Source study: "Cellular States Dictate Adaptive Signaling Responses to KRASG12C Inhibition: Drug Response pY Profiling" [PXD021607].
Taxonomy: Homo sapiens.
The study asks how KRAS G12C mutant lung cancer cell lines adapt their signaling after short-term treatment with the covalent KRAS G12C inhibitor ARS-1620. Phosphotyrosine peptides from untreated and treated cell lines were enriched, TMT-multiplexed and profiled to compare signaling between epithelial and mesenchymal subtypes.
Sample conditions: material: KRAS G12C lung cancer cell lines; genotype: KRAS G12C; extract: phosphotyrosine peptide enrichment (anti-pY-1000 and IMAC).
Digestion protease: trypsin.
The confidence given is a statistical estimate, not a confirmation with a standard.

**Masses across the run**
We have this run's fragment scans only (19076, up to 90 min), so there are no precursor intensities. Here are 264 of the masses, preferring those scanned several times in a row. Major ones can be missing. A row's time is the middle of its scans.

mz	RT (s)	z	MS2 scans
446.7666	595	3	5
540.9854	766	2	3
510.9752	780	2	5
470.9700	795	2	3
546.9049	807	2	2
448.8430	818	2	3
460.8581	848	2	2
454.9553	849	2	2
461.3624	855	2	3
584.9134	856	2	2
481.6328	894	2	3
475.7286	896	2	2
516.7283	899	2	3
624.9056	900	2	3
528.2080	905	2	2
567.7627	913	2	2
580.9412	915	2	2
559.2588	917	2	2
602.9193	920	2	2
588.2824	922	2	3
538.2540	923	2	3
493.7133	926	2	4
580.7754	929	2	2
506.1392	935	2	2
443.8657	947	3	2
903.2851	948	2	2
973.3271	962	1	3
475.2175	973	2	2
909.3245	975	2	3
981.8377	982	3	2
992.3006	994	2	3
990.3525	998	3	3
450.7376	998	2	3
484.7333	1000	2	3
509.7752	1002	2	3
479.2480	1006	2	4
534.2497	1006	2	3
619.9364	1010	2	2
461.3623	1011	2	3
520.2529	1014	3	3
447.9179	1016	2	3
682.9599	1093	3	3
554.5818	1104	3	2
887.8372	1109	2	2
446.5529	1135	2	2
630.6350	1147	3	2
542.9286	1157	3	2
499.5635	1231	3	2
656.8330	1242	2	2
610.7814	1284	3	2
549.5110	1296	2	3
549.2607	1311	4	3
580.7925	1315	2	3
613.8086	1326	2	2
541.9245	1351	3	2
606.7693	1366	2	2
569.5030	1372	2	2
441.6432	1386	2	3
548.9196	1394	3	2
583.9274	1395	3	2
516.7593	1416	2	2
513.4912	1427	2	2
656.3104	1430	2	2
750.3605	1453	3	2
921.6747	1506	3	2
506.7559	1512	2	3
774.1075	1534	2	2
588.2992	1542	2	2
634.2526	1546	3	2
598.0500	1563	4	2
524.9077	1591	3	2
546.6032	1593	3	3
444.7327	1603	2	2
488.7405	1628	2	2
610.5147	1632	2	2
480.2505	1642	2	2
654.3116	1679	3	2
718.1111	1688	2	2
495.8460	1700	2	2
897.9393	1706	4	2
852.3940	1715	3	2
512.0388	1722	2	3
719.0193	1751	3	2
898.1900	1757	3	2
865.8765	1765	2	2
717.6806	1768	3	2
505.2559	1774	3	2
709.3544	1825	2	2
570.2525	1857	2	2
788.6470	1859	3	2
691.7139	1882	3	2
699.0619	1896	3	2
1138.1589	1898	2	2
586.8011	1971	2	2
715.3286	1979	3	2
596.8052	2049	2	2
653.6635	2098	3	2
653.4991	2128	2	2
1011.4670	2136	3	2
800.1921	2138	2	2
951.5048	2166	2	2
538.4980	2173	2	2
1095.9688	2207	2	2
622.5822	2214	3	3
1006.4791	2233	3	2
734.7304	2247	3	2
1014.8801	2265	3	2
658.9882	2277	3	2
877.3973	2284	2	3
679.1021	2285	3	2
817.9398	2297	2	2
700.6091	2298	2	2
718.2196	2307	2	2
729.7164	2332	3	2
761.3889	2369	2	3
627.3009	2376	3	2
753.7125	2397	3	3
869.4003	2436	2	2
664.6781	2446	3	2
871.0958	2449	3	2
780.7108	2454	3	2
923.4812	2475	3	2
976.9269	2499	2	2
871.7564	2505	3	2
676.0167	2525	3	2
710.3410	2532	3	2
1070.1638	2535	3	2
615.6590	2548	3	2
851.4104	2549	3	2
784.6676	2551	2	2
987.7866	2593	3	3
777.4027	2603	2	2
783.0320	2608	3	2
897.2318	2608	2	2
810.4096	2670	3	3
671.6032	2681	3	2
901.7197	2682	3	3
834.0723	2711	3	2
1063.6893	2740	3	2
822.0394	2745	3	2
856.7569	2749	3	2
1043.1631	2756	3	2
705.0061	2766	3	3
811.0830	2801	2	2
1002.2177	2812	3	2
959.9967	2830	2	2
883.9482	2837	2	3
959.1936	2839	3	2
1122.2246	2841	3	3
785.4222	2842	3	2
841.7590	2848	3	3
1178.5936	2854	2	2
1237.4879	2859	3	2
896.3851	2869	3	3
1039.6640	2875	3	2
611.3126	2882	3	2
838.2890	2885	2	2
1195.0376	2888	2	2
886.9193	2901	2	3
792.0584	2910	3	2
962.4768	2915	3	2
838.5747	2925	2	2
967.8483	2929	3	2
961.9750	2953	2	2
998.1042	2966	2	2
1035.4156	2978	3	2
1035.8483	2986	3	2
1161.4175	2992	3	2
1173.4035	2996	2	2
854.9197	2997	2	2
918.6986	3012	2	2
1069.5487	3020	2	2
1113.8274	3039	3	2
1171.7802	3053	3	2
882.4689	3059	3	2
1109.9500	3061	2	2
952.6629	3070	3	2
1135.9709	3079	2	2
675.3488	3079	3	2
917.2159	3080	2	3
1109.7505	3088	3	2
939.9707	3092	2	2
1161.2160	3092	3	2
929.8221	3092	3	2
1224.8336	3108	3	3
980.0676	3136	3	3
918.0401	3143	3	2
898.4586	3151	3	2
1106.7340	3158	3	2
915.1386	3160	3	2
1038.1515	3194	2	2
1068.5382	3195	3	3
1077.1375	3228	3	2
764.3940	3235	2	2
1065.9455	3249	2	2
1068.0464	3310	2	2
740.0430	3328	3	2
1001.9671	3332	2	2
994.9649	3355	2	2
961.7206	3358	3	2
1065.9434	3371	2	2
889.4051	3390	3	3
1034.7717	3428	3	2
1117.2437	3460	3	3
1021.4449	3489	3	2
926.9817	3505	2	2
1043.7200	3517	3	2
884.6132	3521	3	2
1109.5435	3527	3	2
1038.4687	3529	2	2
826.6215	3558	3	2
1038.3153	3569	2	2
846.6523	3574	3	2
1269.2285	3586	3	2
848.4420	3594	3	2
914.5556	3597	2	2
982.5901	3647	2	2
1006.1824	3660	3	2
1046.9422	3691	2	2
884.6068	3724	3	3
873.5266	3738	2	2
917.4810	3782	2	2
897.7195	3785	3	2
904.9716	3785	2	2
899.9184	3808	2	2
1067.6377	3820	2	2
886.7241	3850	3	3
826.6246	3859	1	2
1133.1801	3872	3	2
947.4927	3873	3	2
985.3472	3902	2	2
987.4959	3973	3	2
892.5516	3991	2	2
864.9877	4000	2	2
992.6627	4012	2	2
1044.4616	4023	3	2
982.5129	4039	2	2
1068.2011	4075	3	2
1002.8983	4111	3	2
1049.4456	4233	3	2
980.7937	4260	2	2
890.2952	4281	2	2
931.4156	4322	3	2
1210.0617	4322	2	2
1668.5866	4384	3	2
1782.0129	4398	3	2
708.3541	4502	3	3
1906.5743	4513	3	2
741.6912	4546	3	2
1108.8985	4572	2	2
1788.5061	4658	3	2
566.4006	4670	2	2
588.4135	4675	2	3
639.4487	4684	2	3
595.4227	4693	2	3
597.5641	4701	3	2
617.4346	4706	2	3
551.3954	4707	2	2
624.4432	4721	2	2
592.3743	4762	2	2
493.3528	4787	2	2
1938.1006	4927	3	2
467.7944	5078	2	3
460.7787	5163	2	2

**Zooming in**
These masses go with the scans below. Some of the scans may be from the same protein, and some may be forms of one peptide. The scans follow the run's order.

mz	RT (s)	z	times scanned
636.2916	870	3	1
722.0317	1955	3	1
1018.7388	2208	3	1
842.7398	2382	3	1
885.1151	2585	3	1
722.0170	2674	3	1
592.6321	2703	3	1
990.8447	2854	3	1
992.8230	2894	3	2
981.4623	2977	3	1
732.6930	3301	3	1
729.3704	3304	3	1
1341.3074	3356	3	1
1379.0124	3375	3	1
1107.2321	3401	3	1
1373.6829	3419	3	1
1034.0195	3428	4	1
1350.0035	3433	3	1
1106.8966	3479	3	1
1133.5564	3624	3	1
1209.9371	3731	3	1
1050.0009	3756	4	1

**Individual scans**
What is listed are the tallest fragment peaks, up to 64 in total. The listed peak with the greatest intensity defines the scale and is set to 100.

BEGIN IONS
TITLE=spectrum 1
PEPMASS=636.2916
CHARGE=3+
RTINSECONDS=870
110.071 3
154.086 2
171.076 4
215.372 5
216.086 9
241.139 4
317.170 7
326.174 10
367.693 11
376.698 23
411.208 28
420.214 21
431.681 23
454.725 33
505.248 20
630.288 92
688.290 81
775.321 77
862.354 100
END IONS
Annotation: -
Best hit: none found

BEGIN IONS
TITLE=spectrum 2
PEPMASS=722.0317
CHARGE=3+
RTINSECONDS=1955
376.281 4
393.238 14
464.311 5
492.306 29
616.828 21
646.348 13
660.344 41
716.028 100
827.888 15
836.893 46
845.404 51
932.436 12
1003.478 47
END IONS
Annotation:
376.281,y1
845.404,y4
932.436,y5
836.893,y12 2+
393.238,b1
492.306,b2
616.828,b9 2+
660.344,b10 2+
827.888,y12-H2O 2+
464.311,a2
716.028,precursor-H2O 3+
Best hit: (tmt)-YVPPSSTDRSPY(ph)EK(tmt) (prob. 0.90)

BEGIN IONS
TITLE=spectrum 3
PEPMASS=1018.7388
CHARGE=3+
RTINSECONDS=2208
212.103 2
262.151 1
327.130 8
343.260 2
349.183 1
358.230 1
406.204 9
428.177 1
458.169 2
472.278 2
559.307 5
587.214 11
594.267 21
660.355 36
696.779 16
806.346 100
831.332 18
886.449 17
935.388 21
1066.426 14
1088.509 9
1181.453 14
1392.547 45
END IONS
Annotation:
262.151,y2
349.183,y3
406.204,y4
594.267,y6
806.346,y8
935.388,y9
1066.426,y10
1181.453,y11
1392.547,y13
696.779,y13 2+
358.230,b1
472.278,b2
559.307,b3
660.355,b4
886.449,b6
1088.509,b8
212.103,PN internal
327.130,PND internal
428.177,DNTP internal
458.169,PNDM internal
587.214,PNDME internal
Best hit: (tmt)-QNSTPESDY(ph)DNTPNDMEPDGMGSSR selected as M+1 (prob. 0.50); else (tmt)-QNSTPESDYDNT(ph)PNDMEPDGMGSSR selected as M+1 (prob. 0.50)

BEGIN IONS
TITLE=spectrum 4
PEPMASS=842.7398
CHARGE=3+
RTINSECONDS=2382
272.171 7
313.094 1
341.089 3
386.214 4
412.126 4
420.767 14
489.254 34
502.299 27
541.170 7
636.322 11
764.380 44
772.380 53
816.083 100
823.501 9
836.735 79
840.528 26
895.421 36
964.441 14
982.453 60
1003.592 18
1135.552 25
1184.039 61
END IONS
Annotation:
272.171,y2
386.214,y3
840.528,y5
420.767,y5 2+
1003.592,y6
502.299,y6 2+
772.380,y10 2+
489.254,b3
636.322,b4
764.380,b5
895.421,b6
982.453,b7
823.501,y5-NH3
964.441,b7-H2O
836.735,precursor-NH3 3+
313.094,PY(ph)-CO internal
341.089,PY(ph) internal
412.126,PY(ph)A internal
541.170,PY(ph)AE internal
Best hit: (tmt)-SGDFQMSPY(ph)AEYPK(tmt)NPR selected as M+1 (prob. 0.99)

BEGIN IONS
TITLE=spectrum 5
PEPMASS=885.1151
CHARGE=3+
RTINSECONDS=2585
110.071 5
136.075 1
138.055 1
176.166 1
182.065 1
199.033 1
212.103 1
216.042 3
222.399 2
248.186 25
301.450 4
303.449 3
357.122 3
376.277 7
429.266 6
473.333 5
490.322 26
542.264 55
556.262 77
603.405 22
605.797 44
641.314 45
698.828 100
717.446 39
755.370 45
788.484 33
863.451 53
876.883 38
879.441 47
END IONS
Annotation:
376.277,y1
490.322,y2
603.405,y3
717.446,y4
788.484,y5
429.266,b3
556.262,b10 2+
605.797,b11 2+
641.314,b12 2+
698.828,b13 2+
755.370,b14 2+
876.883,b15 2+
879.441,precursor-NH3 3+
357.122,IY(ph) internal
110.071,imm(H)
136.075,imm(Y)
216.042,imm(Y(ph))
Best hit: (tmt)-AGASC(cam)PSGGHVADIY(ph)LANINK(tmt) (prob. 0.99)

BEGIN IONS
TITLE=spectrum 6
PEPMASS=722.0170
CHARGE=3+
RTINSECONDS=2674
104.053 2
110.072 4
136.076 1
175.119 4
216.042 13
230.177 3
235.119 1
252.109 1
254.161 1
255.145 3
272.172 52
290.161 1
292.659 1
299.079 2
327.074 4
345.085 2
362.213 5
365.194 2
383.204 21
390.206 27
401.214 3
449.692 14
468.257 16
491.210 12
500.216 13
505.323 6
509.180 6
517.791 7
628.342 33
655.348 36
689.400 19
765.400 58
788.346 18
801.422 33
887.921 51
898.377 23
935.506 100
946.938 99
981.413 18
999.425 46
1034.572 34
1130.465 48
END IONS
Annotation:
175.119,y1
272.172,y2
401.214,y3
628.342,y5
765.400,y6
383.204,y6 2+
935.506,y8
468.257,y8 2+
1034.572,y9
517.791,y9 2+
887.921,y15 2+
655.348,b4
898.377,b5
999.425,b6
1130.465,b7
946.938,b14 2+
254.161,y2-H2O
255.145,y2-NH3
981.413,b6-H2O
252.109,HN internal
327.074,Y(ph)T-H2O internal
345.085,Y(ph)T internal
365.194,LHN internal
509.180,PPAY(ph) internal
104.053,imm(M)
110.072,imm(H)
136.076,imm(Y)
216.042,imm(Y(ph))
Best hit: (tmt)-C(cam)PPAY(ph)TMVGLHNLEPR (prob. 0.99)

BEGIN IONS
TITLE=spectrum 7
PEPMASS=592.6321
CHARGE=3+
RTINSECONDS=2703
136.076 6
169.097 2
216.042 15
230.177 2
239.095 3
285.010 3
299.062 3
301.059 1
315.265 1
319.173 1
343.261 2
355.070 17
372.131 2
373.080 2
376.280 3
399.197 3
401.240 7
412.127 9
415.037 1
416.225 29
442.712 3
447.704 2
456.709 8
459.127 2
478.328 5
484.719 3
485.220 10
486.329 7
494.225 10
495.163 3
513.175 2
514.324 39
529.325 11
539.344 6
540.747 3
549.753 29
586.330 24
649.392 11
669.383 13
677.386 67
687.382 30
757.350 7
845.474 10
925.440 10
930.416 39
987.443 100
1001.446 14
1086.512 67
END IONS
Annotation:
319.173,y3
416.225,y4
586.330,y6
687.382,y7
930.416,y8
1001.446,y9
549.753,y10 2+
401.240,b2
514.324,b3
677.386,b4
845.474,b6
399.197,y4-NH3
456.709,y8-H2O 2+
540.747,y10-H2O 2+
486.329,a3
649.392,a4
169.097,PA internal
412.127,PAY(ph) internal
513.175,PAY(ph)T internal
136.076,imm(Y)
216.042,imm(Y(ph))
Best hit: (tmt)-NGLYPAY(ph)TGLPGSR selected as M+1 (prob. 0.98)

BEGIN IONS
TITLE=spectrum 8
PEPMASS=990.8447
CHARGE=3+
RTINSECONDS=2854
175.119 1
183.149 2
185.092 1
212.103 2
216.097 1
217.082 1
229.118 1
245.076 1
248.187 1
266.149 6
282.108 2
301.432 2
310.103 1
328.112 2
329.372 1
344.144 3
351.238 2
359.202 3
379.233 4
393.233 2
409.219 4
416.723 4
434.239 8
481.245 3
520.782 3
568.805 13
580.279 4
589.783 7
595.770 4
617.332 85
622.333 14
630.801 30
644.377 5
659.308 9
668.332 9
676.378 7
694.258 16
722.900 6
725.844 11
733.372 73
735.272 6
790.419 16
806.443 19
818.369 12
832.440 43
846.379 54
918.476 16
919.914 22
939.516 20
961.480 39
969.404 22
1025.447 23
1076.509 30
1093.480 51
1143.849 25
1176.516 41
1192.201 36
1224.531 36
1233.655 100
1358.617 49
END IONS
Annotation:
175.119,y1
359.202,y3
568.805,y11 2+
1233.655,y12
617.332,y12 2+
806.443,y16 2+
1093.480,b7
1358.617,b10
266.149,PPA internal
379.233,PAPL internal
434.239,PPAPA internal
735.272,PPPAY(ph)E internal
Best hit: (tmt)-EPPPAY(ph)EPPAPAPLPPPSAPSLQPSR selected as M+1 (prob. 0.60)

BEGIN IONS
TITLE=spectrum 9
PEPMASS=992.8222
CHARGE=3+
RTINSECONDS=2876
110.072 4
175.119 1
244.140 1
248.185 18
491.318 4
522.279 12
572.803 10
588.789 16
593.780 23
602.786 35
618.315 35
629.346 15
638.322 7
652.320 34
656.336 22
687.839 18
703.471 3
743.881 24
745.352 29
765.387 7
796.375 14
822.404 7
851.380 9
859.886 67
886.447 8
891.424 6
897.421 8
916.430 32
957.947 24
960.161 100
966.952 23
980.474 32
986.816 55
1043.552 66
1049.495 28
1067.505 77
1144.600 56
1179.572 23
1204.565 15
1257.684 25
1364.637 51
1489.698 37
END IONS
Annotation:
618.315,b3
765.387,b4
822.404,b5
980.474,b7
1067.505,b8
1204.565,b9
602.786,b9 2+
652.320,b10 2+
687.839,b11 2+
1489.698,b12
745.352,b12 2+
859.886,b14 2+
916.430,b15 2+
966.952,b16 2+
891.424,b6-H2O
1049.495,b8-H2O
593.780,b9-H2O 2+
851.380,b14-NH3 2+
957.947,b16-H2O 2+
986.816,precursor-H2O 3+
244.140,SR internal
110.072,imm(H)
Best hit: (tmt)-LC(cam)DFGSASHVADNDITPYLVSRFY (prob. 0.99)

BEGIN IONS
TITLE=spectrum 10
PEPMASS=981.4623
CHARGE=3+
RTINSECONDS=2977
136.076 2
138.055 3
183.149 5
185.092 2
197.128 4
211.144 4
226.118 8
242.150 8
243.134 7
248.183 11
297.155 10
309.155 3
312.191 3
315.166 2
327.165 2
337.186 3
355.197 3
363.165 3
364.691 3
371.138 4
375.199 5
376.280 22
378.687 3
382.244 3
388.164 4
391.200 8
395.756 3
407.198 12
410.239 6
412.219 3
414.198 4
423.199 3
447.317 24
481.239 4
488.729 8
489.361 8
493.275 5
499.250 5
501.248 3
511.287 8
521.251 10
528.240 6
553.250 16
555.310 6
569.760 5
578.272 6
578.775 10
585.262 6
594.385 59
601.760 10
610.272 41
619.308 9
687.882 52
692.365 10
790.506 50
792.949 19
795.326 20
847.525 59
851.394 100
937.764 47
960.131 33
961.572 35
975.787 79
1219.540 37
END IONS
Annotation:
391.200,y3
619.308,b3
378.687,b4 2+
407.198,b5 2+
488.729,b6 2+
553.250,b7 2+
1219.540,b8
610.272,b8 2+
242.150,y2-H2O
243.134,y2-NH3
501.248,y4-H2O
555.310,b3-CH4SO
692.365,b4-CH4SO
601.760,b8-NH3 2+
136.076,imm(Y)
Best hit: (tmt)-M(ox)QNHGYENPTY(ph)K(tmt)YLEQMQI selected as M+1 (prob. 0.45); else (tmt)-M(ox)QNHGYENPTYK(tmt)Y(ph)LEQMQI selected as M+1 (prob. 0.30); else (tmt)-M(ox)QNHGYENPT(ph)YK(tmt)YLEQMQI selected as M+1 (prob. 0.10)

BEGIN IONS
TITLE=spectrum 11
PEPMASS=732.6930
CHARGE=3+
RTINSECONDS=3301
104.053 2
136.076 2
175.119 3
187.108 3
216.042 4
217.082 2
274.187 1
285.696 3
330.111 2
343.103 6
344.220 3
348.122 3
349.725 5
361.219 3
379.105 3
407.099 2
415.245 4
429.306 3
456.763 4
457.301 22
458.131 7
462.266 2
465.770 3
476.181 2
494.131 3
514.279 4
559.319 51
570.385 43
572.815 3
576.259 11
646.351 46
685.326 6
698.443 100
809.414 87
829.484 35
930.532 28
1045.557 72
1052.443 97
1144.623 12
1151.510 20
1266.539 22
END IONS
Annotation:
175.119,y1
274.187,y2
361.219,y3
462.266,y4
559.319,y5
646.351,y6
809.414,y7
1052.443,y8
1151.510,y9
576.259,y9 2+
1266.539,y10
457.301,b2
570.385,b3
698.443,b4
829.484,b5
930.532,b6
1045.557,b7
1144.623,b8
429.306,a2
187.108,SV internal
217.082,TD internal
330.111,MTD-H2O internal
343.103,VY(ph) internal
348.122,MTD internal
379.105,Y(ph)Y-CO internal
407.099,Y(ph)Y internal
458.131,DVY(ph) internal
476.181,QMTD internal
494.131,Y(ph)YS internal
104.053,imm(M)
136.076,imm(Y)
216.042,imm(Y(ph))
Best hit: (tmt)-NLLQMTDVY(ph)YSPTSVR (prob. 0.98)

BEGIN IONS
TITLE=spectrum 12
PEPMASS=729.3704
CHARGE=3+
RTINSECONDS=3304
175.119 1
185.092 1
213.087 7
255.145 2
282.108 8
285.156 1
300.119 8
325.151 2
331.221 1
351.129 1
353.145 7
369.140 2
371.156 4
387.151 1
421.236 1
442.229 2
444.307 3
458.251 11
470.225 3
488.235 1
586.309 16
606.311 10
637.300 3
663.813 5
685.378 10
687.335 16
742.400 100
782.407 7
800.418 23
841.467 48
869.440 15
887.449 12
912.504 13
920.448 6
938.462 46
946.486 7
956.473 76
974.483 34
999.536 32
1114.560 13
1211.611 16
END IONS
Annotation:
175.119,y1
458.251,y3
586.309,y4
685.378,y5
742.400,y6
841.467,y7
421.236,y7 2+
912.504,y8
999.536,y9
1114.560,y10
1211.611,y11
606.311,y11 2+
331.221,b1
444.307,b2
687.335,b3
800.418,b4
887.449,b5
974.483,b6
255.145,y2-NH3
782.407,b4-H2O
869.440,b5-H2O
956.473,b6-H2O
946.486,a6
185.092,SP internal
213.087,PD internal
282.108,SPD-H2O internal
285.156,GVQ internal
300.119,SPD internal
371.156,PDSA internal
387.151,SSPD internal
470.225,PDSAV internal
Best hit: (tmt)-TIY(ph)LSSPDSAVGVQWPR selected as M+1 (prob. 0.99)

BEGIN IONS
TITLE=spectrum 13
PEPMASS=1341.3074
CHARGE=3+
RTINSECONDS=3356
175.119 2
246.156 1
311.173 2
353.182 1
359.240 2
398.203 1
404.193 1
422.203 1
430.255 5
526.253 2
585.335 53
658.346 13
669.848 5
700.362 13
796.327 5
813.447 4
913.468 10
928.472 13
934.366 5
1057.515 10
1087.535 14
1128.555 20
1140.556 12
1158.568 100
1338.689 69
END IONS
Annotation:
175.119,y1
246.156,y2
359.240,y3
585.335,y5
700.362,y6
813.447,y7
928.472,y8
1057.515,y9
1128.555,y10
1338.689,y12
669.848,y12 2+
430.255,b2
658.346,b4
913.468,b7
1087.535,b9
1158.568,b10
1140.556,b10-H2O
311.173,PVN internal
353.182,SAPP internal
398.203,PVNS internal
526.253,PLAED internal
Best hit: (tmt)-AEPMPSASSAPPASSLYSS(ph)PVNSSAPLAEDIDPELAR selected as M+1 (prob. 0.30); else (tmt)-AEPMPSASSAPPASSLY(ph)SSPVNSSAPLAEDIDPELAR selected as M+1 (prob. 0.15); else (tmt)-AEPMPSASSAPPASSLYSSPVNS(ph)SAPLAEDIDPELAR selected as M+1 (prob. 0.10); else (tmt)-AEPMPSASSAPPASSLYS(ph)SPVNSSAPLAEDIDPELAR selected as M+1 (prob. 0.10)

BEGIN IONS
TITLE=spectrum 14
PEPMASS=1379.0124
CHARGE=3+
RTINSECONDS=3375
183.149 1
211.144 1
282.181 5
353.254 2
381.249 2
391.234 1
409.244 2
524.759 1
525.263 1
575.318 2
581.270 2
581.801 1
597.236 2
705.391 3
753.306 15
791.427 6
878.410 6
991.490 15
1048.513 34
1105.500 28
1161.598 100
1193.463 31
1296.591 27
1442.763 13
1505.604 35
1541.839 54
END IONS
Annotation:
581.270,y5
1193.463,y10
597.236,y10 2+
1505.604,y14
753.306,y14 2+
1105.500,y22 2+
1296.591,y26 2+
878.410,b7
991.490,b8
1048.513,b9
1161.598,b10
1442.763,b13
1541.839,b14
183.149,IP-CO internal
211.144,IP internal
282.181,PIA internal
381.249,IGIP internal
409.244,PPTI internal
Best hit: (tmt)-ENSGSSSIGIPIAVPTPSPPTIGPAAPGSAPGSQY(ph)GTM(ox)TR selected as M+2 (prob. 0.90)

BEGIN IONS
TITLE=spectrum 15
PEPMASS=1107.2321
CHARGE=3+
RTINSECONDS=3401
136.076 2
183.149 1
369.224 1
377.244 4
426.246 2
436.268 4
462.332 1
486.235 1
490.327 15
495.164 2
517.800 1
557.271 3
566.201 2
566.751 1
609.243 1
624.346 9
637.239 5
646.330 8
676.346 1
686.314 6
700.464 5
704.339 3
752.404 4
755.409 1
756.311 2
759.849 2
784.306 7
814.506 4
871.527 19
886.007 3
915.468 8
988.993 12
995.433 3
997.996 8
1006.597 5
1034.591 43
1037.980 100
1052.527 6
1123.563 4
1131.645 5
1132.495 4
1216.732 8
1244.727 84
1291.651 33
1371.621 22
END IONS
Annotation:
369.224,y3
426.246,y4
624.346,y6
752.404,y7
995.433,y8
1132.495,y9
566.751,y9 2+
1371.621,y12
686.314,y12 2+
759.849,y13 2+
1037.980,y19 2+
377.244,b1
490.327,b2
700.464,b4
814.506,b5
871.527,b6
1034.591,b7
1131.645,b8
1244.727,b9
462.332,a2
1006.597,a7
1216.732,a9
486.235,PPGYA internal
557.271,PPGYAA internal
136.076,imm(Y)
Best hit: (tmt)-FIPINGYPIPPGYAAFPAAHY(ph)QPTGPPR selected as M+1 (prob. 0.50); else (tmt)-FIPINGYPIPPGY(ph)AAFPAAHYQPTGPPR selected as M+1 (prob. 0.45)

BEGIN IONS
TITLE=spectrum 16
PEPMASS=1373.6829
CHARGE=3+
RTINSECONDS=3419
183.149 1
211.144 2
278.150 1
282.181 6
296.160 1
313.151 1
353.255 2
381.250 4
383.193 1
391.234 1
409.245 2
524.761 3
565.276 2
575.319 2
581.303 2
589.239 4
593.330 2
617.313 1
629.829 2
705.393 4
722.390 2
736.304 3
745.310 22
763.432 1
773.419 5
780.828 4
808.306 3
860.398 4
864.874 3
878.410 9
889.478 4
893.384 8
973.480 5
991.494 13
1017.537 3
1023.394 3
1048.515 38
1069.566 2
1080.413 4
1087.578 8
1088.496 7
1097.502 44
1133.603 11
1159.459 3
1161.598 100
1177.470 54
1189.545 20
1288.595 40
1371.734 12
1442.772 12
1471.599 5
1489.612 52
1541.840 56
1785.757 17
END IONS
Annotation:
565.276,y5
808.306,y6
1023.394,y8
1080.413,y9
1177.470,y10
589.239,y10 2+
1489.612,y14
745.310,y14 2+
780.828,y15 2+
864.874,y17 2+
1785.757,y18
893.384,y18 2+
1097.502,y22 2+
1189.545,y24 2+
1288.595,y26 2+
617.313,b4
878.410,b7
991.494,b8
1048.515,b9
1161.598,b10
1371.734,b12
1442.772,b13
1541.840,b14
1159.459,y10-H2O
1471.599,y14-H2O
736.304,y14-H2O 2+
1088.496,y22-H2O 2+
860.398,b7-H2O
973.480,b8-H2O
1133.603,a10
183.149,IP-CO internal
211.144,IP internal
278.150,PTP-H2O internal
282.181,PIA internal
296.160,PTP internal
313.151,APGS internal
381.250,IGIP internal
383.193,PTPS internal
409.245,PPTI internal
593.330,PSPPTI internal
Best hit: (tmt)-ENSGSSSIGIPIAVPTPSPPTIGPAAPGSAPGSQY(ph)GTMTR selected as M+2 (prob. 0.90)

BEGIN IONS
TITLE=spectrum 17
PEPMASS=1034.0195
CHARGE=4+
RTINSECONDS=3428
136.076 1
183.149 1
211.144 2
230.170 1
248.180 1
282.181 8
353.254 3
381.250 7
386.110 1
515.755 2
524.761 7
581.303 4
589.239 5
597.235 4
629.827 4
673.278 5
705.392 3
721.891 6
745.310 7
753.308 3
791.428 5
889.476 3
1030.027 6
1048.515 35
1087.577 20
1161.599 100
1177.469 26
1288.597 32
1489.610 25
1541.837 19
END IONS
Annotation:
597.235,y10 2+
753.308,y14 2+
1048.515,b9
1161.599,b10
1541.837,b14
183.149,IP-CO internal
211.144,IP internal
282.181,PIA internal
381.250,IGIP internal
136.076,imm(Y)
230.170,intact tag
Best hit: (tmt)-ENSGSSSIGIPIAVPTPSPPTIGPAAPGSAPGSQY(ph)GTM(ox)TR (prob. 0.35)

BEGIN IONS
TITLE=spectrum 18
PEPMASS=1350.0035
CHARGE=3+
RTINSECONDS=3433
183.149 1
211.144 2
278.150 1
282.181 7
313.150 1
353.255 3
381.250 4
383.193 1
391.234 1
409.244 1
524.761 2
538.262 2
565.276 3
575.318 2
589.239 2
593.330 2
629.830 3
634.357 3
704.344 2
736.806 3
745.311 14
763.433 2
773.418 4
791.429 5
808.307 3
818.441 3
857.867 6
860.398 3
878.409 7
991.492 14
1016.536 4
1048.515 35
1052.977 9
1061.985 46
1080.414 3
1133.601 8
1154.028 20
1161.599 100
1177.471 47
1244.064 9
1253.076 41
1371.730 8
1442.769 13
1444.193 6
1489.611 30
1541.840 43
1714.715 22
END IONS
Annotation:
565.276,y5
808.307,y6
1080.414,y9
1177.471,y10
589.239,y10 2+
1489.611,y14
745.311,y14 2+
1714.715,y17
857.867,y17 2+
1061.985,y21 2+
1154.028,y23 2+
1253.076,y25 2+
704.344,b5
878.409,b7
991.492,b8
1048.515,b9
1161.599,b10
1371.730,b12
1442.769,b13
1541.840,b14
1052.977,y21-H2O 2+
1244.064,y25-H2O 2+
860.398,b7-H2O
1133.601,a10
183.149,IP-CO internal
211.144,IP internal
282.181,PIA internal
313.150,APGS internal
381.250,IGIP internal
383.193,PTPS internal
409.244,PPTI internal
593.330,PSPPTI internal
Best hit: (tmt)-ENSGSSSIGIPIAVPTPSPPTIGPAPGSAPGSQY(ph)GTMTR selected as M+2 (prob. 0.90)

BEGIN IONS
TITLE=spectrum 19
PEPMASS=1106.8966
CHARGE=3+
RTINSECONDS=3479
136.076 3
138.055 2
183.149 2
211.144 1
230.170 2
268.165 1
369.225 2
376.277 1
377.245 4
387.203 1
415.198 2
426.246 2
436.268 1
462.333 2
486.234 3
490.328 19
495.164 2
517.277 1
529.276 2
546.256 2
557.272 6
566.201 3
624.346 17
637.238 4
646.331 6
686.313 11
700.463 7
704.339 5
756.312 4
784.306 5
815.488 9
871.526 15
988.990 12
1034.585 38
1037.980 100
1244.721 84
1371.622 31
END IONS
Annotation:
369.225,y3
426.246,y4
624.346,y6
1371.622,y12
686.313,y12 2+
1037.980,y19 2+
377.245,b1
490.328,b2
700.463,b4
871.526,b6
1034.585,b7
1244.721,b9
462.333,a2
183.149,IP-CO internal
211.144,IP internal
387.203,AAFP internal
415.198,PPGY internal
486.234,PPGYA internal
557.272,PPGYAA internal
136.076,imm(Y)
230.170,intact tag
Best hit: (tmt)-FIPINGYPIPPGYAAFPAAHY(ph)QPTGPPR (prob. 0.90)

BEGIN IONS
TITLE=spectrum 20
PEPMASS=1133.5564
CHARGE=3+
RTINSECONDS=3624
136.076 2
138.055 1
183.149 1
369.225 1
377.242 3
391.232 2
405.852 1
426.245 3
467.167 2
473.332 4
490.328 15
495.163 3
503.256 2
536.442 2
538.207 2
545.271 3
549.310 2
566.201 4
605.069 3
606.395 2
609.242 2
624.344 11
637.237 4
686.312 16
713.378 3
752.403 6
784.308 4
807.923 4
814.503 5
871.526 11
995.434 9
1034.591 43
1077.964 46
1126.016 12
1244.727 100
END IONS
Against scan 19, this peptide measures about 79.98 Da heavier. Recurring here: scan 19's b2, b6, b7, b9, y3, y4, y6 and y12 2+. Shifted by that mass, divided by the ion's charge: that scan's y19 2+ to 1077.964.
Annotation:
369.225,y3
426.245,y4
624.344,y6
752.403,y7
995.434,y8
686.312,y12 2+
1077.964,y19 2+
377.242,b1
490.328,b2
814.503,b5
871.526,b6
1034.591,b7
1244.727,b9
495.163,PPGY(ph) internal
545.271,PINGY internal
566.201,PPGY(ph)A internal
637.237,PPGY(ph)AA internal
136.076,imm(Y)
Best hit: (tmt)-FIPINGYPIPPGY(ph)AAFPAAHY(ph)QPTGPPR (prob. 0.90)

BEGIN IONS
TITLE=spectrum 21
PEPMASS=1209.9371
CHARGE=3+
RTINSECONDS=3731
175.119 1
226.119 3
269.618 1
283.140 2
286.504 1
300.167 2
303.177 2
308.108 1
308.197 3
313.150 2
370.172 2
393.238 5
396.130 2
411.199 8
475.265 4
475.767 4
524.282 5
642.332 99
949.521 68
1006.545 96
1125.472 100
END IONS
Annotation:
175.119,y1
303.177,y2
642.332,y5
949.521,y8
475.265,y8 2+
1006.545,y9
393.238,b1
1125.472,b6
226.119,PQ internal
283.140,PQG internal
308.197,PPI internal
313.150,PSQ internal
370.172,PSQG internal
411.199,PQGQ internal
524.282,PQGQI internal
475.767,y8 2+ iso1
Best hit: (tmt)-YPNY(ph)MFPSQGITPQGQIAGFIGPPIPQNQR selected as M+2 (prob. 0.50)

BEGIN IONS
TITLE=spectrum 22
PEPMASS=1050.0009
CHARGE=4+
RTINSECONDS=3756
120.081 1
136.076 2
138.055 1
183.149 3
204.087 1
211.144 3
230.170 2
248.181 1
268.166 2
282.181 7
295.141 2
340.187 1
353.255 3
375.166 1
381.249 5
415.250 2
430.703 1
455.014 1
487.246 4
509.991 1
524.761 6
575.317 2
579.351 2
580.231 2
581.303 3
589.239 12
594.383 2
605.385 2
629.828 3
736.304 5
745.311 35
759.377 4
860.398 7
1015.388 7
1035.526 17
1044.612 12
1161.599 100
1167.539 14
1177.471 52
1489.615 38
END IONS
Annotation:
1177.471,y10
589.239,y10 2+
1489.615,y14
745.311,y14 2+
1161.599,b10
580.231,y10-H2O 2+
736.304,y14-H2O 2+
860.398,b7-H2O
183.149,IP-CO internal
211.144,IP internal
268.166,GIP internal
282.181,PIA internal
381.249,IGIP internal
579.351,PIAVPT internal
136.076,imm(Y)
230.170,intact tag
Best hit: (tmt)-ENSGSSSIGIPIAVPTPS(ph)PPTIGPAAPGSAPGSQY(ph)GTMTR (prob. 0.30); else (tmt)-ENSGSSSIGIPIAVPT(ph)PSPPTIGPAAPGSAPGSQY(ph)GTMTR (prob. 0.25); else (tmt)-ENSGSSSIGIPIAVPTPSPPT(ph)IGPAAPGSAPGSQY(ph)GTMTR (prob. 0.05)

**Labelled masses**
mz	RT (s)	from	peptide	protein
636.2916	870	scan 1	no label	-
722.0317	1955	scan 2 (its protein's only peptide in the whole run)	(tmt)-YVPPSSTDRSPY(ph)EK(tmt)	MUC1 (rests on one peptide)
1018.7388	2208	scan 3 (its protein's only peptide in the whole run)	(tmt)-QNSTPESDY(ph)DNTPNDMEPDGMGSSR selected as M+1 (site uncertain)	GIT2 (rests on one peptide)
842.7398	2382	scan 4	(tmt)-SGDFQMSPY(ph)AEYPK(tmt)NPR selected as M+1	HEG1
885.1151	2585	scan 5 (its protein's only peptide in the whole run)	(tmt)-AGASC(cam)PSGGHVADIY(ph)LANINK(tmt)	SRGAP2 (rests on one peptide)
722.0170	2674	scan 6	(tmt)-C(cam)PPAY(ph)TMVGLHNLEPR	PRAG1
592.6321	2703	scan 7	(tmt)-NGLYPAY(ph)TGLPGSR selected as M+1	HEG1
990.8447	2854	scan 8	(tmt)-EPPPAY(ph)EPPAPAPLPPPSAPSLQPSR selected as M+1 (uncertain)	SCAMP3, if the peptide is right
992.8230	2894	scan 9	(tmt)-LC(cam)DFGSASHVADNDITPYLVSRFY	PRP4K
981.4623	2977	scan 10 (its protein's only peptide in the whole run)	(tmt)-M(ox)QNHGYENPTY(ph)K(tmt)YLEQMQI selected as M+1 (site uncertain)	APLP2 (rests on one peptide)
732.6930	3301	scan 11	(tmt)-NLLQMTDVY(ph)YSPTSVR	HEG1
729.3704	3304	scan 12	(tmt)-TIY(ph)LSSPDSAVGVQWPR selected as M+1	PRAG1
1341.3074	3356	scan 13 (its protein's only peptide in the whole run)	(tmt)-AEPMPSASSAPPASSLYSS(ph)PVNSSAPLAEDIDPELAR selected as M+1 (only a guess)	HGS, if the peptide is right (rests on one peptide)
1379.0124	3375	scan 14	(tmt)-ENSGSSSIGIPIAVPTPSPPTIGPAAPGSAPGSQY(ph)GTM(ox)TR selected as M+2	a variant or close relative of ABI1
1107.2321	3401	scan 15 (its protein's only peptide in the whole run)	(tmt)-FIPINGYPIPPGYAAFPAAHY(ph)QPTGPPR selected as M+1 (site uncertain)	ROR1 (rests on one peptide)
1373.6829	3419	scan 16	(tmt)-ENSGSSSIGIPIAVPTPSPPTIGPAAPGSAPGSQY(ph)GTMTR selected as M+2	a variant or close relative of ABI1
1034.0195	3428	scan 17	(tmt)-ENSGSSSIGIPIAVPTPSPPTIGPAAPGSAPGSQY(ph)GTM(ox)TR (only a guess)	a variant or close relative of ABI1, if the peptide is right
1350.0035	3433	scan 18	(tmt)-ENSGSSSIGIPIAVPTPSPPTIGPAPGSAPGSQY(ph)GTMTR selected as M+2	ABI1
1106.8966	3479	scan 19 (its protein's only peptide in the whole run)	(tmt)-FIPINGYPIPPGYAAFPAAHY(ph)QPTGPPR	ROR1 (rests on one peptide)
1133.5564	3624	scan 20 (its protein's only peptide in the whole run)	(tmt)-FIPINGYPIPPGY(ph)AAFPAAHY(ph)QPTGPPR	ROR1 (rests on one peptide)
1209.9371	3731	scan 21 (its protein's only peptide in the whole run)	(tmt)-YPNY(ph)MFPSQGITPQGQIAGFIGPPIPQNQR selected as M+2 (uncertain)	ROR1, if the peptide is right (rests on one peptide)
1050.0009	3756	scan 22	(tmt)-ENSGSSSIGIPIAVPTPS(ph)PPTIGPAAPGSAPGSQY(ph)GTMTR (only a guess)	a variant or close relative of ABI1, if the peptide is right

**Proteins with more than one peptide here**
- Scans 4, 7 and 11: 3 peptides of Protein HEG homolog 1 (HEG1, Q9ULI3). These scans cover residues 1287-1303, 1322-1337 and 1344-1357 of its 1381 residues.
- Scans 6 and 12: 2 peptides of Inactive tyrosine-protein kinase PRAG1 (PRAG1, Q86YV5). These scans cover residues 155-170 and 487-503 of its 1406 residues.
- Scans 14, 16 and 18: 2 peptides of Isoform 2 of Abl interactor 1 (ABI1, Q8IZP0-2) or of its close relatives. Scans 17 and 22 may belong here too.